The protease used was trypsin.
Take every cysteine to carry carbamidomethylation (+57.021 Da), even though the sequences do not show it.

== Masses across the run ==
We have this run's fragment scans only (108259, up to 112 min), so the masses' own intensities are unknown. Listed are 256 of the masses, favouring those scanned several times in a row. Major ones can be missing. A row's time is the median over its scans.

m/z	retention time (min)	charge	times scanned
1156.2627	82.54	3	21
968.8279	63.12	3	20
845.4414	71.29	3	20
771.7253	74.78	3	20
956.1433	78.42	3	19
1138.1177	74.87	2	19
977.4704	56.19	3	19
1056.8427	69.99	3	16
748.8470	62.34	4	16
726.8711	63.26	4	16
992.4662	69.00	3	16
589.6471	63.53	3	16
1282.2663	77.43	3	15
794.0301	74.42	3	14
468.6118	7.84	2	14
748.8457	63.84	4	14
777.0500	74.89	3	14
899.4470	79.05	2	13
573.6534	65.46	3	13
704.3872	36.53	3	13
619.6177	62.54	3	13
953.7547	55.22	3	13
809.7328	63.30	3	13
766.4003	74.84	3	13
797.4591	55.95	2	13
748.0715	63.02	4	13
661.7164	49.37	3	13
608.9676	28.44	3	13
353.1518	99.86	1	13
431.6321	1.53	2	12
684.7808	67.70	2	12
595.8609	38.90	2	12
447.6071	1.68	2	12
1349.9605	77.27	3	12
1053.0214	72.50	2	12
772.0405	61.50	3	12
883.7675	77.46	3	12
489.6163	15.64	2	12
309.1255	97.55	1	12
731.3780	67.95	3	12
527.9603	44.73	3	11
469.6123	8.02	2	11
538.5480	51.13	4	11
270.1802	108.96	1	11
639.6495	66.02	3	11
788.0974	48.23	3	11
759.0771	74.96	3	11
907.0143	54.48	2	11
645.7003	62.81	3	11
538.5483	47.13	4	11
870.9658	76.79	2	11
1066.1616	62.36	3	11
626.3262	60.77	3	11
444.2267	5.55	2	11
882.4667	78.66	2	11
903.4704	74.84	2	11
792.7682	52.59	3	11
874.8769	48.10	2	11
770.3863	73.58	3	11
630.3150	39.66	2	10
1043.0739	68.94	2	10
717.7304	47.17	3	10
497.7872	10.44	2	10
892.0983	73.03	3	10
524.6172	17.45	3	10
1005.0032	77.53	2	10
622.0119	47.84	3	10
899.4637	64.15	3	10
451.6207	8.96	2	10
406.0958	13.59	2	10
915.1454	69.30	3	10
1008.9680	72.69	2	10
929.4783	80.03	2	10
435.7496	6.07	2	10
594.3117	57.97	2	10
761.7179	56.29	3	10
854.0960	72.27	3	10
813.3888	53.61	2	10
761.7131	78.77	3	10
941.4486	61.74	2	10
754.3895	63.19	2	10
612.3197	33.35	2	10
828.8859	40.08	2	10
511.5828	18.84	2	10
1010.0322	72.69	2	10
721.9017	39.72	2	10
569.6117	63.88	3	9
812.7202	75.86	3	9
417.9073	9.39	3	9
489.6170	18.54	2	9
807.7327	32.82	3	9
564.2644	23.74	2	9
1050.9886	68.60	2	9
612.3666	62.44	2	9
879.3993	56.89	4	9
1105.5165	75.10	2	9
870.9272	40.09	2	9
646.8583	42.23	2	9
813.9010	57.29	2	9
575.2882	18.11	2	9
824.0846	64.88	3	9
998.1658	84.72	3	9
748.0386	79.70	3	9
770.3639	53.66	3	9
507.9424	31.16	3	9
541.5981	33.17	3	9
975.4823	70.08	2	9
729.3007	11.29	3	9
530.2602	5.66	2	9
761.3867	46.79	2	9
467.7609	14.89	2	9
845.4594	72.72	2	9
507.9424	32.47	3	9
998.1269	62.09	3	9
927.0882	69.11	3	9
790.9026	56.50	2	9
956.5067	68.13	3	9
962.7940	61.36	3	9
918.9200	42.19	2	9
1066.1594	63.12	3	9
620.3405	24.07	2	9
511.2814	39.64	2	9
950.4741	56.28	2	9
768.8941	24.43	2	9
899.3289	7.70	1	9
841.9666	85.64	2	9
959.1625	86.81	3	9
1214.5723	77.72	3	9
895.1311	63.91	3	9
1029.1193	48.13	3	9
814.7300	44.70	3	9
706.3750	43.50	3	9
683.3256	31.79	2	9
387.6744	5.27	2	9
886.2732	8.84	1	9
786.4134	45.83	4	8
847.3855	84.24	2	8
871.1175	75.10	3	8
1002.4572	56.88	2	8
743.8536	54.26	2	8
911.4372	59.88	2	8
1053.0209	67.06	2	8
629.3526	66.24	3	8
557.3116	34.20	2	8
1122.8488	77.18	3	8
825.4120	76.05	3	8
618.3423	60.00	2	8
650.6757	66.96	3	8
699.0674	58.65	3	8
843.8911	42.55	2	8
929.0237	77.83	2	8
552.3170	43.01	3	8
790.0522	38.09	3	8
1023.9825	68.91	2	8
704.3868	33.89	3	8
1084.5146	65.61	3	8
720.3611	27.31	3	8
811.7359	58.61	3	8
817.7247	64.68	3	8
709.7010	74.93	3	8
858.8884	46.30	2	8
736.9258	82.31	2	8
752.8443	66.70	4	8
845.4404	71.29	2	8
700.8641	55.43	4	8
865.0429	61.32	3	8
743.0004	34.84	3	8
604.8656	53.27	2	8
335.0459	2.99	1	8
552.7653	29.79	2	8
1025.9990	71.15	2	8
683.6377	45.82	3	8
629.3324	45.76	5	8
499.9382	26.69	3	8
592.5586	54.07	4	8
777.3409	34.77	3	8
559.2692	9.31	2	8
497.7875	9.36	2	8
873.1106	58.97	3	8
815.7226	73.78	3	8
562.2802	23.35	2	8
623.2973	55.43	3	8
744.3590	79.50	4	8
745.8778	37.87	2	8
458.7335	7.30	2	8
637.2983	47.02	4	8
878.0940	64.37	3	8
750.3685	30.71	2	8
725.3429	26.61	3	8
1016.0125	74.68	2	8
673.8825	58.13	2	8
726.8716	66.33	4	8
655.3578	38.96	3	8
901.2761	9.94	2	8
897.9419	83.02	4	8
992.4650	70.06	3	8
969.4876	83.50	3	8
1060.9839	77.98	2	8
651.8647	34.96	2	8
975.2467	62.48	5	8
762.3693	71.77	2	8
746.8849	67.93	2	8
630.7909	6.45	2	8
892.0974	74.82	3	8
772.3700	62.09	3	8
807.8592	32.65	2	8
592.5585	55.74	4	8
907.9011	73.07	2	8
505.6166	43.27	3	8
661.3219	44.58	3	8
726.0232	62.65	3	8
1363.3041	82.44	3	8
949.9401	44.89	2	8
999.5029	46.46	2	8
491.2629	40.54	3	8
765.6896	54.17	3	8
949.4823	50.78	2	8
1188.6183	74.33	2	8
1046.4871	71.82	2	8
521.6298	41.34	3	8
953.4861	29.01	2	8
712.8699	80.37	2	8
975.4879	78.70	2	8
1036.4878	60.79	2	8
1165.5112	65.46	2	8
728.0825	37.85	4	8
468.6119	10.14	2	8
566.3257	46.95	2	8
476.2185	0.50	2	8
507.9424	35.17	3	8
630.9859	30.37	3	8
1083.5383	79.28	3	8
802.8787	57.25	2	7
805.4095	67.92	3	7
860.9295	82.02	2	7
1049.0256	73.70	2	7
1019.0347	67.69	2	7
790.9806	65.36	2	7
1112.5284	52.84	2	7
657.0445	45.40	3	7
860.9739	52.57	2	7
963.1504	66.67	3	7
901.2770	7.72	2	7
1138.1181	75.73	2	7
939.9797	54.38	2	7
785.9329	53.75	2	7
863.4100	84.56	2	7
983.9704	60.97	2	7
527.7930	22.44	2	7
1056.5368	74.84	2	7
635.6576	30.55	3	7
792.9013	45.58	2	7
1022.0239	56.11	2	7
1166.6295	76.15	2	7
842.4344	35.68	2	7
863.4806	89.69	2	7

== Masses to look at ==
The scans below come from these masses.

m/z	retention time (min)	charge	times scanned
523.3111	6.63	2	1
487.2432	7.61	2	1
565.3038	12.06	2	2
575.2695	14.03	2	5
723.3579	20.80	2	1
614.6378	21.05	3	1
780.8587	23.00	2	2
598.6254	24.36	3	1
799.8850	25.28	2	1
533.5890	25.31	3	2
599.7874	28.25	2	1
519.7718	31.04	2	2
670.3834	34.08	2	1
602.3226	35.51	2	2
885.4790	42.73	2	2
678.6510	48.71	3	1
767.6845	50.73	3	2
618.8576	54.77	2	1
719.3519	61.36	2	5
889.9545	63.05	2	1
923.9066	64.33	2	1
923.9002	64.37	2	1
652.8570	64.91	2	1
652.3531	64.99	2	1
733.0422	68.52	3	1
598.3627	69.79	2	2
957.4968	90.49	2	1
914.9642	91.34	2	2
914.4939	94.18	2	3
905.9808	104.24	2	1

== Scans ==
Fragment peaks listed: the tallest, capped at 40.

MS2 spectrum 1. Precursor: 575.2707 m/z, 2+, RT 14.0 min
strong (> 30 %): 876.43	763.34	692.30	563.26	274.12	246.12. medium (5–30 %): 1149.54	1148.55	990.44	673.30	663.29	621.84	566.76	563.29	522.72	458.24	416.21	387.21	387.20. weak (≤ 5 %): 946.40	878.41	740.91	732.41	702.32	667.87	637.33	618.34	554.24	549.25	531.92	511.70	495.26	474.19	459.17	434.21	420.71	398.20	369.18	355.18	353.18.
Assignment: CIIAEEETGK
Probability correct: 0.99
Alternatives: none
What each peak is:
246.12 a2
274.12 b2
387.20 b3
416.21 y4-H2O
458.24 b4
495.26 y9 2+
563.26 y5
566.76 precursor-NH3 2+
692.30 y6
763.34 y7
876.43 y8
946.40 b8
1149.54 precursor

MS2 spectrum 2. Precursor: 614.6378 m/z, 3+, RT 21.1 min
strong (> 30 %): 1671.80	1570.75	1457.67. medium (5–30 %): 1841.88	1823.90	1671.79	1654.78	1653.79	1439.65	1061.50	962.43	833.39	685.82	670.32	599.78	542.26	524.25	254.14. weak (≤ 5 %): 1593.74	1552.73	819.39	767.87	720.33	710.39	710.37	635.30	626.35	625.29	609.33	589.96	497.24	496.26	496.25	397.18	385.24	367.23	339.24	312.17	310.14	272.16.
Assignment: GITISTAHVEYQTEHR
Probability correct: 0.99
Alternatives: none
What each peak is:
254.14 b3-H2O
272.16 b3
312.17 y2
367.23 b4-H2O
385.24 b4
397.18 internal STAH
496.26 b10-H2O 2+
524.25 y4-H2O
542.26 y4
599.78 y9 2+
626.35 b7-H2O
635.30 y10 2+
670.32 y5
685.82 y11 2+
720.33 y12-H2O 2+
833.39 y6
962.43 y7
1061.50 y8
1439.65 y12-H2O
1457.67 y12
1552.73 y13-H2O
1570.75 y13
1653.79 y14-H2O
1654.78 y14-NH3
1671.80 y14

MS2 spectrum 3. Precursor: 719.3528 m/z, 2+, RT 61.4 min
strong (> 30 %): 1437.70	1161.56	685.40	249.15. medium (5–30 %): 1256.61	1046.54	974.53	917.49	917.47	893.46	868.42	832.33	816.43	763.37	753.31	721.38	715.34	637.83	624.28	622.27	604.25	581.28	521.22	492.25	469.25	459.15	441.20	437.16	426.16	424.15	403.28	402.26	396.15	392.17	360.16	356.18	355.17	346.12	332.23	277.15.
Assignment: YIDETMPWALAK
Probability correct: 0.99
Alternatives: none
What each peak is:
249.15 a2
277.15 b2
346.12 internal DET
355.17 internal PWA
392.17 b3
402.26 y4
521.22 b4
581.28 y10 2+
604.25 b5-H2O
622.27 b5
637.83 y11 2+
685.40 y6
753.31 b6
816.43 y7
917.49 y8
1046.54 y9
1161.56 y10
1256.61 y11-H2O
1437.70 precursor

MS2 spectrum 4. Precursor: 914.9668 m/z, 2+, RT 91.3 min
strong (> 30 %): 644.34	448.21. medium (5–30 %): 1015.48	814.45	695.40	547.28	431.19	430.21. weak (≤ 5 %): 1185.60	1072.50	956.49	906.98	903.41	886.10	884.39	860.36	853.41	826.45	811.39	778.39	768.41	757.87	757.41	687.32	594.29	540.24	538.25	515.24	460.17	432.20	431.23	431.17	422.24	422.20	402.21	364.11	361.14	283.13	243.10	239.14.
Assignment: GANLAEMTNLGLPVPQGF
Probability correct: 0.90
Alternatives: none
What each peak is:
243.10 b3
422.24 internal PVPQ
430.21 y4-H2O
431.19 y4-NH3
448.21 y4
538.25 b6-H2O
547.28 y5
644.34 y6
687.32 b7
757.41 y7
814.45 y8
884.39 b9-H2O
1015.48 b10
1072.50 b11
1185.60 b12

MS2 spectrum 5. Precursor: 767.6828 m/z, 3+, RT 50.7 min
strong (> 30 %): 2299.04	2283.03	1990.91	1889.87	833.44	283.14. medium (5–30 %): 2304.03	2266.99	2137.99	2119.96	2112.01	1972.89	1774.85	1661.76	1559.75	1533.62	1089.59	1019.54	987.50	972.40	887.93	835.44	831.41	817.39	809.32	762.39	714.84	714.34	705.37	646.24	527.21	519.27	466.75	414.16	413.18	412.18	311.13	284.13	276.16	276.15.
Assignment: YFTDNTTEFYSVAGSVKDEK
Probability correct: 0.99
Alternatives: none
What each peak is:
276.16 y2
283.14 a2
466.75 y9 2+
519.27 y4
527.21 b4
705.37 y6
762.39 y7
833.44 y8
887.93 y16 2+
972.40 b8
1019.54 y10
1559.75 y14
1774.85 y16
1889.87 y17
1972.89 y18-H2O
1990.91 y18
2119.96 y19-H2O
2137.99 y19

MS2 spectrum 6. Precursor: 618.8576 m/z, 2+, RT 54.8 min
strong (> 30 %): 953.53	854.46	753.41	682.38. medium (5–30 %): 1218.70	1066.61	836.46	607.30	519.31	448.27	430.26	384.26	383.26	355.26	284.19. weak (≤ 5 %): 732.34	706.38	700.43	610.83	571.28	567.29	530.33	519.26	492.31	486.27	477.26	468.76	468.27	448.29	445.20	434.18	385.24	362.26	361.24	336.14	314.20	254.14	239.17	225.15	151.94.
Assignment: GILVTAYASLTK
Probability correct: 0.99
Alternatives: none
What each peak is:
284.19 b3
314.20 internal LVT
361.24 y3
383.26 b4
385.24 internal LVTA
430.26 y4-H2O
448.27 y4
468.27 y9-H2O 2+
468.76 y9-NH3 2+
477.26 y9 2+
519.31 y5
682.38 y6
753.41 y7
836.46 y8-H2O
854.46 y8
953.53 y9
1066.61 y10

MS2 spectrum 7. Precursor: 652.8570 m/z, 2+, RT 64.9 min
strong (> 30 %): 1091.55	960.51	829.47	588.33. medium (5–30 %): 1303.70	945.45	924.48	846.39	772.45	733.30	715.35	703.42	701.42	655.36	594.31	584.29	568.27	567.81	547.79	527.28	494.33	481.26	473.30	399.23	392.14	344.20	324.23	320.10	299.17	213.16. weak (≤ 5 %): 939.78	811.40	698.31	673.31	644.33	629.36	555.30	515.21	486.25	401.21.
Assignment: VIMMGAIDNLVK via the M+1 peak
Probability correct: 0.99
Alternatives: none
What each peak is:
213.16 b2
344.20 b3
473.30 y4
588.33 y5
594.31 y11-NH3 2+
701.42 y6
772.45 y7
829.47 y8
945.45 b9
960.51 y9
1091.55 y10
1303.70 precursor

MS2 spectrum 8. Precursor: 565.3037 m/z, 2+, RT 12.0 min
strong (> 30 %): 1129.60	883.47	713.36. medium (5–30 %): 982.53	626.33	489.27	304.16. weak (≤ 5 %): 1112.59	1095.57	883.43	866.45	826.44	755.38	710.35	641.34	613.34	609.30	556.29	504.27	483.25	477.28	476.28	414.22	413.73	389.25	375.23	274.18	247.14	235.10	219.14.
Assignment: FVGLSHNTVR
Probability correct: 0.99
Alternatives: none
What each peak is:
247.14 b2
274.18 y2
304.16 b3
375.23 y3
413.73 y7 2+
483.25 y9-NH3 2+
489.27 y4
504.27 b5
556.29 precursor-H2O 2+
609.30 y5-NH3
613.34 a6
626.33 y5
641.34 b6
713.36 y6
755.38 b7
826.44 y7
866.45 y8-NH3
883.47 y8
982.53 y9
1129.60 precursor

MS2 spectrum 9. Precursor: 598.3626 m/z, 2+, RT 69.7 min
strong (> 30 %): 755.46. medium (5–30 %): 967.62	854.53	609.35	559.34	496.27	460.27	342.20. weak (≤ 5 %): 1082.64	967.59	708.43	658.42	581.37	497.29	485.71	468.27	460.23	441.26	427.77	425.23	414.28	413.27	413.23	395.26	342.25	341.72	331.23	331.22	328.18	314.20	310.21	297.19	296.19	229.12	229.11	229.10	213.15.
Assignment: IDIVPVVEALK
Probability correct: 0.99
Alternatives: none
What each peak is:
229.12 b2
314.20 a3
331.23 y3
342.20 b3
395.26 internal VPVV
427.77 y8 2+
441.26 b4
460.27 y4
496.27 internal PVVEA
559.34 y5
658.42 y6
755.46 y7
854.53 y8
967.62 y9
1082.64 y10

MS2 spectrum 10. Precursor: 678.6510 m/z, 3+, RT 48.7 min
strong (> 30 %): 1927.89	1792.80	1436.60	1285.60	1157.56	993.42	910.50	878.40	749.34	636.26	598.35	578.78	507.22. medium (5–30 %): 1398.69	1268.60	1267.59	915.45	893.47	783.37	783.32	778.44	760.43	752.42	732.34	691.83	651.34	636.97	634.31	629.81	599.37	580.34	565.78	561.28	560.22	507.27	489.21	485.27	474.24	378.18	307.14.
Assignment: AGIDKLPTNMDELEEACK
Probability correct: 0.99
Alternatives: none
What each peak is:
307.14 y2
378.18 y3
485.27 b5
489.21 y4-H2O
507.22 y4
578.78 b11 2+
580.34 b6-H2O
598.35 b6
634.31 b12-H2O 2+
636.26 y5
749.34 y6
778.44 b8-H2O
878.40 y7
893.47 b9-NH3
910.50 b9
993.42 y8
1267.59 b12-H2O
1268.60 b12-H2O isotope
1285.60 b12
1398.69 b13
1436.60 y12
1792.80 y15

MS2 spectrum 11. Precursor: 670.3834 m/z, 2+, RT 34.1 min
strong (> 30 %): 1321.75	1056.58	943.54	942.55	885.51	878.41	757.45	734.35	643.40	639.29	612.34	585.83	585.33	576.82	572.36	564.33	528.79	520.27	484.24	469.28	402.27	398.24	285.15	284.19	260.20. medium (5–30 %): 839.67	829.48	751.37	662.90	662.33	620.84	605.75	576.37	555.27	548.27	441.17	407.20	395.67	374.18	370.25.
Assignment: VAINGGANAGLLAAK
Probability correct: 0.99
Alternatives: none
What each peak is:
284.19 b3
285.15 internal ING
398.24 b4
402.27 y4
520.27 y12-NH3 2+
528.79 y12 2+
572.36 y6
576.82 y13-NH3 2+
585.33 y13 2+
612.34 y14-NH3 2+
620.84 y14 2+
643.40 y7
751.37 b9-NH3
757.45 y8
885.51 y10
942.55 y11
1056.58 y12

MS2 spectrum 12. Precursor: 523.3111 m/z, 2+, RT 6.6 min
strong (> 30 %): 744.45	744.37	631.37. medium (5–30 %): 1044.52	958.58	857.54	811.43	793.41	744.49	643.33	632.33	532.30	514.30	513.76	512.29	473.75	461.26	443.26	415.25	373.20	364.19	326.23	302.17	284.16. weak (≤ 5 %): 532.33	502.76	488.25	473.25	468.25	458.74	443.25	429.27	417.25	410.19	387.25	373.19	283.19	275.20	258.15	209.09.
Assignment: STILVAEGKK
Probability correct: 0.95
Alternatives: none
What each peak is:
258.15 y5-NH3 2+
284.16 b3-H2O
302.17 b3
387.25 a4
415.25 b4
429.27 y8 2+
443.26 y4-H2O
461.26 y4
514.30 precursor-H2O 2+
532.30 y5
631.37 y6
744.45 y7
857.54 y8
958.58 y9

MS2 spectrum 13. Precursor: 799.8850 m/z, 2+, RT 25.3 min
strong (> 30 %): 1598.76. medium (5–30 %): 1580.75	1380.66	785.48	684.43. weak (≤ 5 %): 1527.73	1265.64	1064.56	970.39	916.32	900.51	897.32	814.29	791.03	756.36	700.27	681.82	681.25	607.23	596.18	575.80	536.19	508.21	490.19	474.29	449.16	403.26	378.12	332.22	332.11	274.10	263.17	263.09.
Assignment: AFDDSYDTPIAAGKK
Probability correct: 0.99
Alternatives: none
What each peak is:
332.22 y3
378.12 internal FDD
403.26 y4
449.16 b4
474.29 y5
536.19 b5
575.80 y11 2+
681.25 b6-H2O
681.82 y13-H2O 2+
684.43 y7
785.48 y8
814.29 b7
897.32 b8-H2O
900.51 y9
1265.64 y12
1380.66 y13
1527.73 y14
1598.76 precursor

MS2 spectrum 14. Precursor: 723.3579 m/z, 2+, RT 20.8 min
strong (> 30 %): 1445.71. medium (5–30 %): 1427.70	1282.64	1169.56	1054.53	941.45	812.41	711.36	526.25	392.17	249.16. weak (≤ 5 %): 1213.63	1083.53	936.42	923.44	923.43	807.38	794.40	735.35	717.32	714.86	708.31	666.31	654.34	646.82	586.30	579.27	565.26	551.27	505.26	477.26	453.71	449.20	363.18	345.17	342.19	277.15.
Assignment: YIDIETGKYESK
Probability correct: 0.99
Alternatives: none
What each peak is:
249.16 a2
277.15 b2
345.17 y3-H2O
363.18 y3
392.17 b3
477.26 a4
505.26 b4
526.25 y4
654.34 y5
711.36 y6
714.86 precursor-NH3 2+
735.35 b6
794.40 y7-H2O
812.41 y7
923.44 y8-H2O
941.45 y8
1054.53 y9
1083.53 b9
1169.56 y10
1282.64 y11
1445.71 precursor

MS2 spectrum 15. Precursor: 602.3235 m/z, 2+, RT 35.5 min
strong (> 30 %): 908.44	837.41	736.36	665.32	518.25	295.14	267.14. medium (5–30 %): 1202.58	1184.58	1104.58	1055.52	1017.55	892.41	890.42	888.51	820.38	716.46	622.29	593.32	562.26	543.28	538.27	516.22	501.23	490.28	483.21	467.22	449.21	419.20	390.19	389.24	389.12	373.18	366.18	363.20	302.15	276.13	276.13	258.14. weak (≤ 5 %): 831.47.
Assignment: VSEGDIITIEK
Probability correct: 0.99
Alternatives: none
What each peak is:
258.14 y2-H2O
373.18 b4
389.24 y3
490.28 y4
593.32 precursor-H2O 2+
716.46 y6
831.47 y7
888.51 y8
1017.55 y9
1104.58 y10
Probably mixed in: FFATAFQNEK [z=2] - b3 366.18, b5 538.27, y5 665.32, y6 736.36, y7 837.41, y8 908.44, y9 1055.52

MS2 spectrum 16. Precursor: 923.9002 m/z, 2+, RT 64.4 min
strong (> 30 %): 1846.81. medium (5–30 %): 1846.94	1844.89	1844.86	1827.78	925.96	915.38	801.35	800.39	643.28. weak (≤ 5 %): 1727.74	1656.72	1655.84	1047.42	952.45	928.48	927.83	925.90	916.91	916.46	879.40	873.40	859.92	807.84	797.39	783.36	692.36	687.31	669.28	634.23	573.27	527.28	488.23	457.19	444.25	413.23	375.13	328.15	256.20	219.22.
Assignment: LGIENCLMDGTWEHAT
Probability correct: 0.99
Alternatives: none
What each peak is:
256.20 a3
328.15 y3
413.23 b4
527.28 b5
643.28 y5
687.31 b6
783.36 b7-NH3
800.39 b7
801.35 y7
915.38 precursor-NH3 2+
1047.42 y9
1656.72 b14
1727.74 b15
1846.81 precursor

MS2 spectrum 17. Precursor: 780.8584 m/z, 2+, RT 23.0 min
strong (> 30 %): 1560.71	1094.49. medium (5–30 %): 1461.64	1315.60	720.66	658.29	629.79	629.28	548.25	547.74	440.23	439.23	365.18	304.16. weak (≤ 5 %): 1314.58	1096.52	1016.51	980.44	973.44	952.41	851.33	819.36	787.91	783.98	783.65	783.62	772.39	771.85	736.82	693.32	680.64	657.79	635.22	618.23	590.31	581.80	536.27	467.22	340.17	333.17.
Assignment: VFGYPEYDEKGEK
Probability correct: 0.99
Alternatives: none
What each peak is:
304.16 b3
333.17 y3
439.23 a4
467.22 b4
547.74 y9 2+
548.25 y9 2+ isotope
590.31 y5
629.28 y10 2+
657.79 y11 2+
693.32 b6
771.85 precursor-H2O 2+
1094.49 y9
1314.58 y11
1461.64 y12
1560.71 precursor

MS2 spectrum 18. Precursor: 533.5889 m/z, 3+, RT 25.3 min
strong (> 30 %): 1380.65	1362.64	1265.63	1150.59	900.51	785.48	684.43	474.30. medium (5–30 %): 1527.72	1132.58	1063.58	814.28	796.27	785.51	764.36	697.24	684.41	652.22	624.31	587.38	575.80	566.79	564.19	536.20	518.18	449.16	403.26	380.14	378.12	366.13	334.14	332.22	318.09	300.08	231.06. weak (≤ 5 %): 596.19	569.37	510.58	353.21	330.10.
The same neutral mass as scan 13, in a different charge state and at about the same time. Recurring here: scan 13's y5, y7, y8, y9, y11 2+, y12, y13 and y14.
Assignment: AFDDSYDTPIAAGKK
Probability correct: 0.99
Alternatives: none
What each peak is:
231.06 internal DD
332.22 y3
334.14 b3
353.21 internal PIAA
380.14 internal YDT
403.26 y4
449.16 b4
474.30 y5
518.18 b5-H2O
536.20 b5
566.79 y11-H2O 2+
575.80 y11 2+
587.38 y6
624.31 y12-H2O 2+
684.43 y7
764.36 y14 2+
785.48 y8
796.27 b7-H2O
814.28 b7
900.51 y9
1063.58 y10
1132.58 y11-H2O
1150.59 y11
1265.63 y12
1362.64 y13-H2O
1380.65 y13
1527.72 y14

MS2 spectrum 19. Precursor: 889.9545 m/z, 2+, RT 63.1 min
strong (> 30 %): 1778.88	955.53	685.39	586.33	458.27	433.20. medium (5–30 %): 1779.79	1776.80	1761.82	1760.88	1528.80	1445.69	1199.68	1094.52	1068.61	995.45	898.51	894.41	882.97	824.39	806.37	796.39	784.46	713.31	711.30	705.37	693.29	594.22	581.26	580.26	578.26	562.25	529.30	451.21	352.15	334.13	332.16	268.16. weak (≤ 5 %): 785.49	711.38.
Assignment: SYTVEMLGNVVGAPSVR
Probability correct: 0.99
Alternatives: none
What each peak is:
352.15 b3
433.20 b4-H2O
451.21 b4
458.27 y4
529.30 y5
562.25 b5-H2O
580.26 b5
586.33 y6
685.39 y7
693.29 b6-H2O
705.37 y14-H2O 2+
711.30 b6
784.46 y8
796.39 a7
806.37 b7-H2O
824.39 b7
898.51 y9
955.53 y10
995.45 b9
1068.61 y11
1094.52 b10
1199.68 y12
1528.80 y15

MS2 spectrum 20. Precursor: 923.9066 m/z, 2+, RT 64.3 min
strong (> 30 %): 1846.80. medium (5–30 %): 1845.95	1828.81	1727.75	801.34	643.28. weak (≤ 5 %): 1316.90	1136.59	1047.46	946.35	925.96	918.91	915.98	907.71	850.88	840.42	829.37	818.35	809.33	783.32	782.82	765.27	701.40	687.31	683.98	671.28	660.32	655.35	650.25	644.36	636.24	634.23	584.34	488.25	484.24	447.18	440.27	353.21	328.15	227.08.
The same precursor as scan 16 and at about the same time. Recurring here: that scan's b6, b15, y3, y5 and y7.
Assignment: LGIENCLMDGTWEHAT
Probability correct: 0.80
Alternatives: none
What each peak is:
328.15 y3
643.28 y5
687.31 b6
801.34 y7
1727.75 b15
1846.80 precursor

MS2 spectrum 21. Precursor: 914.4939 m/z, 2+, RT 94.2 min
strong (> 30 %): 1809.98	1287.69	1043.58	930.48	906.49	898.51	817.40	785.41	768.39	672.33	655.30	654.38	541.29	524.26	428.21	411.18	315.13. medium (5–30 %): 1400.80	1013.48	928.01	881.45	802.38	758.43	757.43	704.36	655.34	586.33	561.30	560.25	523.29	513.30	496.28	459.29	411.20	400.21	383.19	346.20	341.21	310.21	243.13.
Assignment: QADIIMILINDELQAK
Probability correct: 0.99
Alternatives: none
What each peak is:
243.13 internal EL
315.13 b3
346.20 y3
428.21 b4
459.29 y4
513.30 a5
523.29 b5-H2O
524.26 b5-NH3
541.29 b5
655.30 b6-NH3
672.33 b6
757.43 y13 2+
768.39 b7-NH3
785.41 b7
817.40 y7
898.51 b8
930.48 y8
1043.58 y9
1287.69 y11
1400.80 y12

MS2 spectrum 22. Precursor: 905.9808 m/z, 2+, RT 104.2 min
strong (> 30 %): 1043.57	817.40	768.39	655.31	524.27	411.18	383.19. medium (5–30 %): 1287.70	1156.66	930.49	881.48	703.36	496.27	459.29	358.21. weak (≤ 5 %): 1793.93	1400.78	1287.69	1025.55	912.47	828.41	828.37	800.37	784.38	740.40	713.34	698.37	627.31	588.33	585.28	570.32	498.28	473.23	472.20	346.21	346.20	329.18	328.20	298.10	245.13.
Relative to scan 21, this peptide measures about 17.03 Da lighter. Recurring here: that scan's y3, y4, y7, y8, y9, y11 and y12. Moved by the same mass: scan 21's b3 to 298.10, b4 to 411.18, b5 to 524.27, b6 to 655.31, b7 to 768.39.
Assignment: [-17.0265]-QADIIMILINDELQAK
Probability correct: 0.99
Alternatives: none
What each peak is:
298.10 b3
328.20 y3-H2O
329.18 y3-NH3
346.21 y3
358.21 internal IIM
411.18 b4
459.29 y4
472.20 internal INDE
496.27 a5
524.27 b5
570.32 y5-H2O
588.33 y5
655.31 b6
703.36 y6
740.40 a7
768.39 b7
800.37 y7-NH3
817.40 y7
881.48 b8
912.47 y8-H2O
930.49 y8
1025.55 y9-H2O
1043.57 y9
1156.66 y10
1287.70 y11
1400.78 y12

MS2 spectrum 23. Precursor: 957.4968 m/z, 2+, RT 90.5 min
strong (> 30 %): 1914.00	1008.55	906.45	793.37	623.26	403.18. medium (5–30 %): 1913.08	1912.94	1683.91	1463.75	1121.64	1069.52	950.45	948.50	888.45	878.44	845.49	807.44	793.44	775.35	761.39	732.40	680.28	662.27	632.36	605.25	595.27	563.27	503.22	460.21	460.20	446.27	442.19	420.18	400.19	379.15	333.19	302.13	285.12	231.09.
Assignment: TQ[+0.9840]ATGYGLLYLTNALWK
Probability correct: 0.98
Alternatives: none
What each peak is:
302.13 b3
333.19 y2
403.18 b4
442.19 b5-H2O
446.27 y3
460.20 b5
595.27 a6
605.25 b6-H2O
623.26 b6
662.27 b7-H2O
680.28 b7
732.40 y6
775.35 b8-H2O
793.37 b8
845.49 y7
888.45 b9-H2O
906.45 b9
948.50 precursor-H2O 2+
1008.55 y8
1069.52 b10
1121.64 y9
1683.91 y15
1914.00 precursor

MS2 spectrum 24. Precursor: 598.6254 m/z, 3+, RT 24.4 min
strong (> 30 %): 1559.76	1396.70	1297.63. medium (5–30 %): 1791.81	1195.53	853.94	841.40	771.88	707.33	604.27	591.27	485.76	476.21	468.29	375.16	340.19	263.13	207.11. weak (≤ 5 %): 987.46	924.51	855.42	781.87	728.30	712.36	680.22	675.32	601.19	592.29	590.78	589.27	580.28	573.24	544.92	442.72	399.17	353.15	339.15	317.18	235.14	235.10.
Assignment: SFYVGDGVKEEDIHAK
Probability correct: 0.90
Alternatives: none
What each peak is:
235.10 b2
468.29 y4
712.36 y6
771.88 y14-NH3 2+
841.40 y7
1297.63 y12
1396.70 y13
1559.76 y14

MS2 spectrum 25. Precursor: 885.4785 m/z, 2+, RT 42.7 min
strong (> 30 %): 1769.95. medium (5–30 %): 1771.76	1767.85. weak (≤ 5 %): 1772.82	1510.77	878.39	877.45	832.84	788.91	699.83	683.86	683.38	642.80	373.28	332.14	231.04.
Assignment: no reliable match

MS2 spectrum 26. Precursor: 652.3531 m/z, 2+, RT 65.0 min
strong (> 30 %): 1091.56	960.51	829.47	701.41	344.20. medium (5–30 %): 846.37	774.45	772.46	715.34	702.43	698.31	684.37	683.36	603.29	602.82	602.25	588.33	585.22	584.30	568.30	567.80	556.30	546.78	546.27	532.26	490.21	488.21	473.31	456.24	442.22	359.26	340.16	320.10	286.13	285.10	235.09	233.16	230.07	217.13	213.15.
Assignment: VIMMGAIDNLVK
Probability correct: 0.99
Alternatives: none
What each peak is:
213.15 b2
344.20 b3
359.26 y3
442.22 internal DNLV
456.24 internal IDNL
473.31 y4
532.26 b5
546.27 y10 2+
588.33 y5
602.82 y11 2+
603.29 b6
701.41 y6
772.46 y7
829.47 y8
960.51 y9
1091.56 y10

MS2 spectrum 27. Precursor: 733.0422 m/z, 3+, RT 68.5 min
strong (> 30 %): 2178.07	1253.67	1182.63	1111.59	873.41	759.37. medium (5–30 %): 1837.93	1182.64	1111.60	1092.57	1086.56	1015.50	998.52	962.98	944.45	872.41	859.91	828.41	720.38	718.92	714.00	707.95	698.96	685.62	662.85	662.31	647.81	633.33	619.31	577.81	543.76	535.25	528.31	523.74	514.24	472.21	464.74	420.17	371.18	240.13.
Assignment: VADIKGVEDAIAAANPDWSVR
Probability correct: 0.90
Alternatives: none
What each peak is:
371.18 y6-H2O 2+
535.25 y10-NH3 2+
543.76 y10 2+
662.31 y5
662.85 b14 2+
759.37 y6
873.41 y7
944.45 y8
998.52 b10
1015.50 y9
1111.60 b11
1182.64 b12
1253.67 b13

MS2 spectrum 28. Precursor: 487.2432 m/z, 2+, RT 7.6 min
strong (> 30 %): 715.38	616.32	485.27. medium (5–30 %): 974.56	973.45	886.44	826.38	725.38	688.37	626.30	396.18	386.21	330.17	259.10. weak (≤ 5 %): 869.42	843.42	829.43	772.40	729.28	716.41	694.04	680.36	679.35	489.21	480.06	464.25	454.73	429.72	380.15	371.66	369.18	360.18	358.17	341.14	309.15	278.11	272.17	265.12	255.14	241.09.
Assignment: unknown

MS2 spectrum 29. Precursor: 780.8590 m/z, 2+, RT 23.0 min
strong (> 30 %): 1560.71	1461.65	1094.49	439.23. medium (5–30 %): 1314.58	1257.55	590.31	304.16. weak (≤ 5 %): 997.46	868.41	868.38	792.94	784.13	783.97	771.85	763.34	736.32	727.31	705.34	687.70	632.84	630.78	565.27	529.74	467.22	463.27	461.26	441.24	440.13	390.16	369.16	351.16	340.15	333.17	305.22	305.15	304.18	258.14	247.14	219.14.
Same precursor as scan 17 and at about the same time. Shared peaks include scan 17's b3, b4, y3, y5, y9, y11 and y12.
Assignment: VFGYPEYDEKGEK
Probability correct: 0.99
Alternatives: none
What each peak is:
247.14 b2
258.14 y2-H2O
304.16 b3
333.17 y3
390.16 internal YPE
439.23 a4
461.26 y4
467.22 b4
590.31 y5
705.34 y6
771.85 precursor-H2O 2+
868.41 y7
997.46 y8
1094.49 y9
1257.55 y10
1314.58 y11
1461.65 y12
1560.71 precursor

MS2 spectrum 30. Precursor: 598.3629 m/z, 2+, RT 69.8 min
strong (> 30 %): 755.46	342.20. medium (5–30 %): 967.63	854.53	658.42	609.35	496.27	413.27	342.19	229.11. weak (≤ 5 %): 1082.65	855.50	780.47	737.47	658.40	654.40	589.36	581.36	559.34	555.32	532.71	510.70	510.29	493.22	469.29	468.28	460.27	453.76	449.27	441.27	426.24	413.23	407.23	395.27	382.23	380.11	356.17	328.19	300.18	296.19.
The same precursor as scan 9 and at about the same time. Shared peaks include scan 9's b4, y4, y5, y6, y7, y8, y9 and y10.
Assignment: IDIVPVVEALK
Probability correct: 0.99
Alternatives: none
What each peak is:
342.20 b3
395.27 internal VPVV
441.27 b4
460.27 y4
496.27 internal PVVEA
559.34 y5
589.36 precursor-H2O 2+
609.35 internal PVVEAL
658.42 y6
737.47 y7-H2O
755.46 y7
854.53 y8
967.63 y9
1082.65 y10

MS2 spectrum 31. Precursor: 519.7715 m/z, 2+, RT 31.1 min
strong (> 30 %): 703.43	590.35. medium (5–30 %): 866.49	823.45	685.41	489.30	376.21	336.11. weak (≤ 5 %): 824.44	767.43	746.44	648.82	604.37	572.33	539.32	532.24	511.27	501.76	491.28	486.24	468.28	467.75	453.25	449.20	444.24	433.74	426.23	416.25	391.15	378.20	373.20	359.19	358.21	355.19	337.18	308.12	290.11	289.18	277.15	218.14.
Assignment: DGYLTISAAK
Probability correct: 0.85
Alternatives: DGYLTLSAAK (0.15)
What each peak is for the first candidate:
218.14 y2
277.15 internal YL
289.18 y3
308.12 a3
336.11 b3
358.21 y4-H2O
359.19 y4-NH3
373.20 internal TISA
376.21 y4
378.20 internal YLT
433.74 y8 2+
449.20 b4
453.25 y9-H2O 2+
489.30 y5
491.28 internal YLTI
511.27 precursor-NH3 2+
532.24 b5-H2O
572.33 y6-H2O
590.35 y6
685.41 y7-H2O
703.43 y7
866.49 y8

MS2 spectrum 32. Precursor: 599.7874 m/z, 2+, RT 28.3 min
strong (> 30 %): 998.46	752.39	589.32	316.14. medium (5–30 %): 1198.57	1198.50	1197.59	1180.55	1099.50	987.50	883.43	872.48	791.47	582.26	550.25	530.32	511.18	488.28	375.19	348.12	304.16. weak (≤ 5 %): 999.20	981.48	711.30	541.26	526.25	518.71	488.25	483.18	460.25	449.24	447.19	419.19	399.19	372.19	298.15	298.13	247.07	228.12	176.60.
Assignment: VTDMYTIAER
Probability correct: 0.99
Alternatives: none
What each peak is:
298.13 b3-H2O
304.16 y2
316.14 b3
348.12 internal TDM
375.19 y3
419.19 a4
447.19 b4
449.24 internal YTIA
488.28 y4
511.18 internal TDMY
541.26 y9-H2O 2+
550.25 y9 2+
589.32 y5
711.30 b6
752.39 y6
883.43 y7
998.46 y8
1099.50 y9
1198.57 precursor

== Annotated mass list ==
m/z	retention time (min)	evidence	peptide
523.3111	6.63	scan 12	STILVAEGKK
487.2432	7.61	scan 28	not assigned
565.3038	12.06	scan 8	FVGLSHNTVR
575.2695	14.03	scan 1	CIIAEEETGK
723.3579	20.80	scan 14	YIDIETGKYESK
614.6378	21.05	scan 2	GITISTAHVEYQTEHR
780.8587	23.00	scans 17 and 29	VFGYPEYDEKGEK
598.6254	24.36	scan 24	SFYVGDGVKEEDIHAK
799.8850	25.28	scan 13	AFDDSYDTPIAAGKK
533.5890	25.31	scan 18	AFDDSYDTPIAAGKK
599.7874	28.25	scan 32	VTDMYTIAER
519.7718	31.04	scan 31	DGYLTISAAK
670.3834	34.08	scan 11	VAINGGANAGLLAAK
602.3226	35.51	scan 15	VSEGDIITIEK
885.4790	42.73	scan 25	not assigned
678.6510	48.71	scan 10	AGIDKLPTNMDELEEACK
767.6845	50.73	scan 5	YFTDNTTEFYSVAGSVKDEK
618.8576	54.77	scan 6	GILVTAYASLTK
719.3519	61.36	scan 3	YIDETMPWALAK
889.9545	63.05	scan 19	SYTVEMLGNVVGAPSVR
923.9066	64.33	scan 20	LGIENCLMDGTWEHAT (uncertain)
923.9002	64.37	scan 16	LGIENCLMDGTWEHAT
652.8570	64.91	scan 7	VIMMGAIDNLVK via the M+1 peak
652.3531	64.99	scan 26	VIMMGAIDNLVK
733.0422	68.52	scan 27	VADIKGVEDAIAAANPDWSVR
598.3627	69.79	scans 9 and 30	IDIVPVVEALK
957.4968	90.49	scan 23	TQ[+0.9840]ATGYGLLYLTNALWK
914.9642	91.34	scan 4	GANLAEMTNLGLPVPQGF
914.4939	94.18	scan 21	QADIIMILINDELQAK
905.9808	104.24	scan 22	[-17.0265]-QADIIMILINDELQAK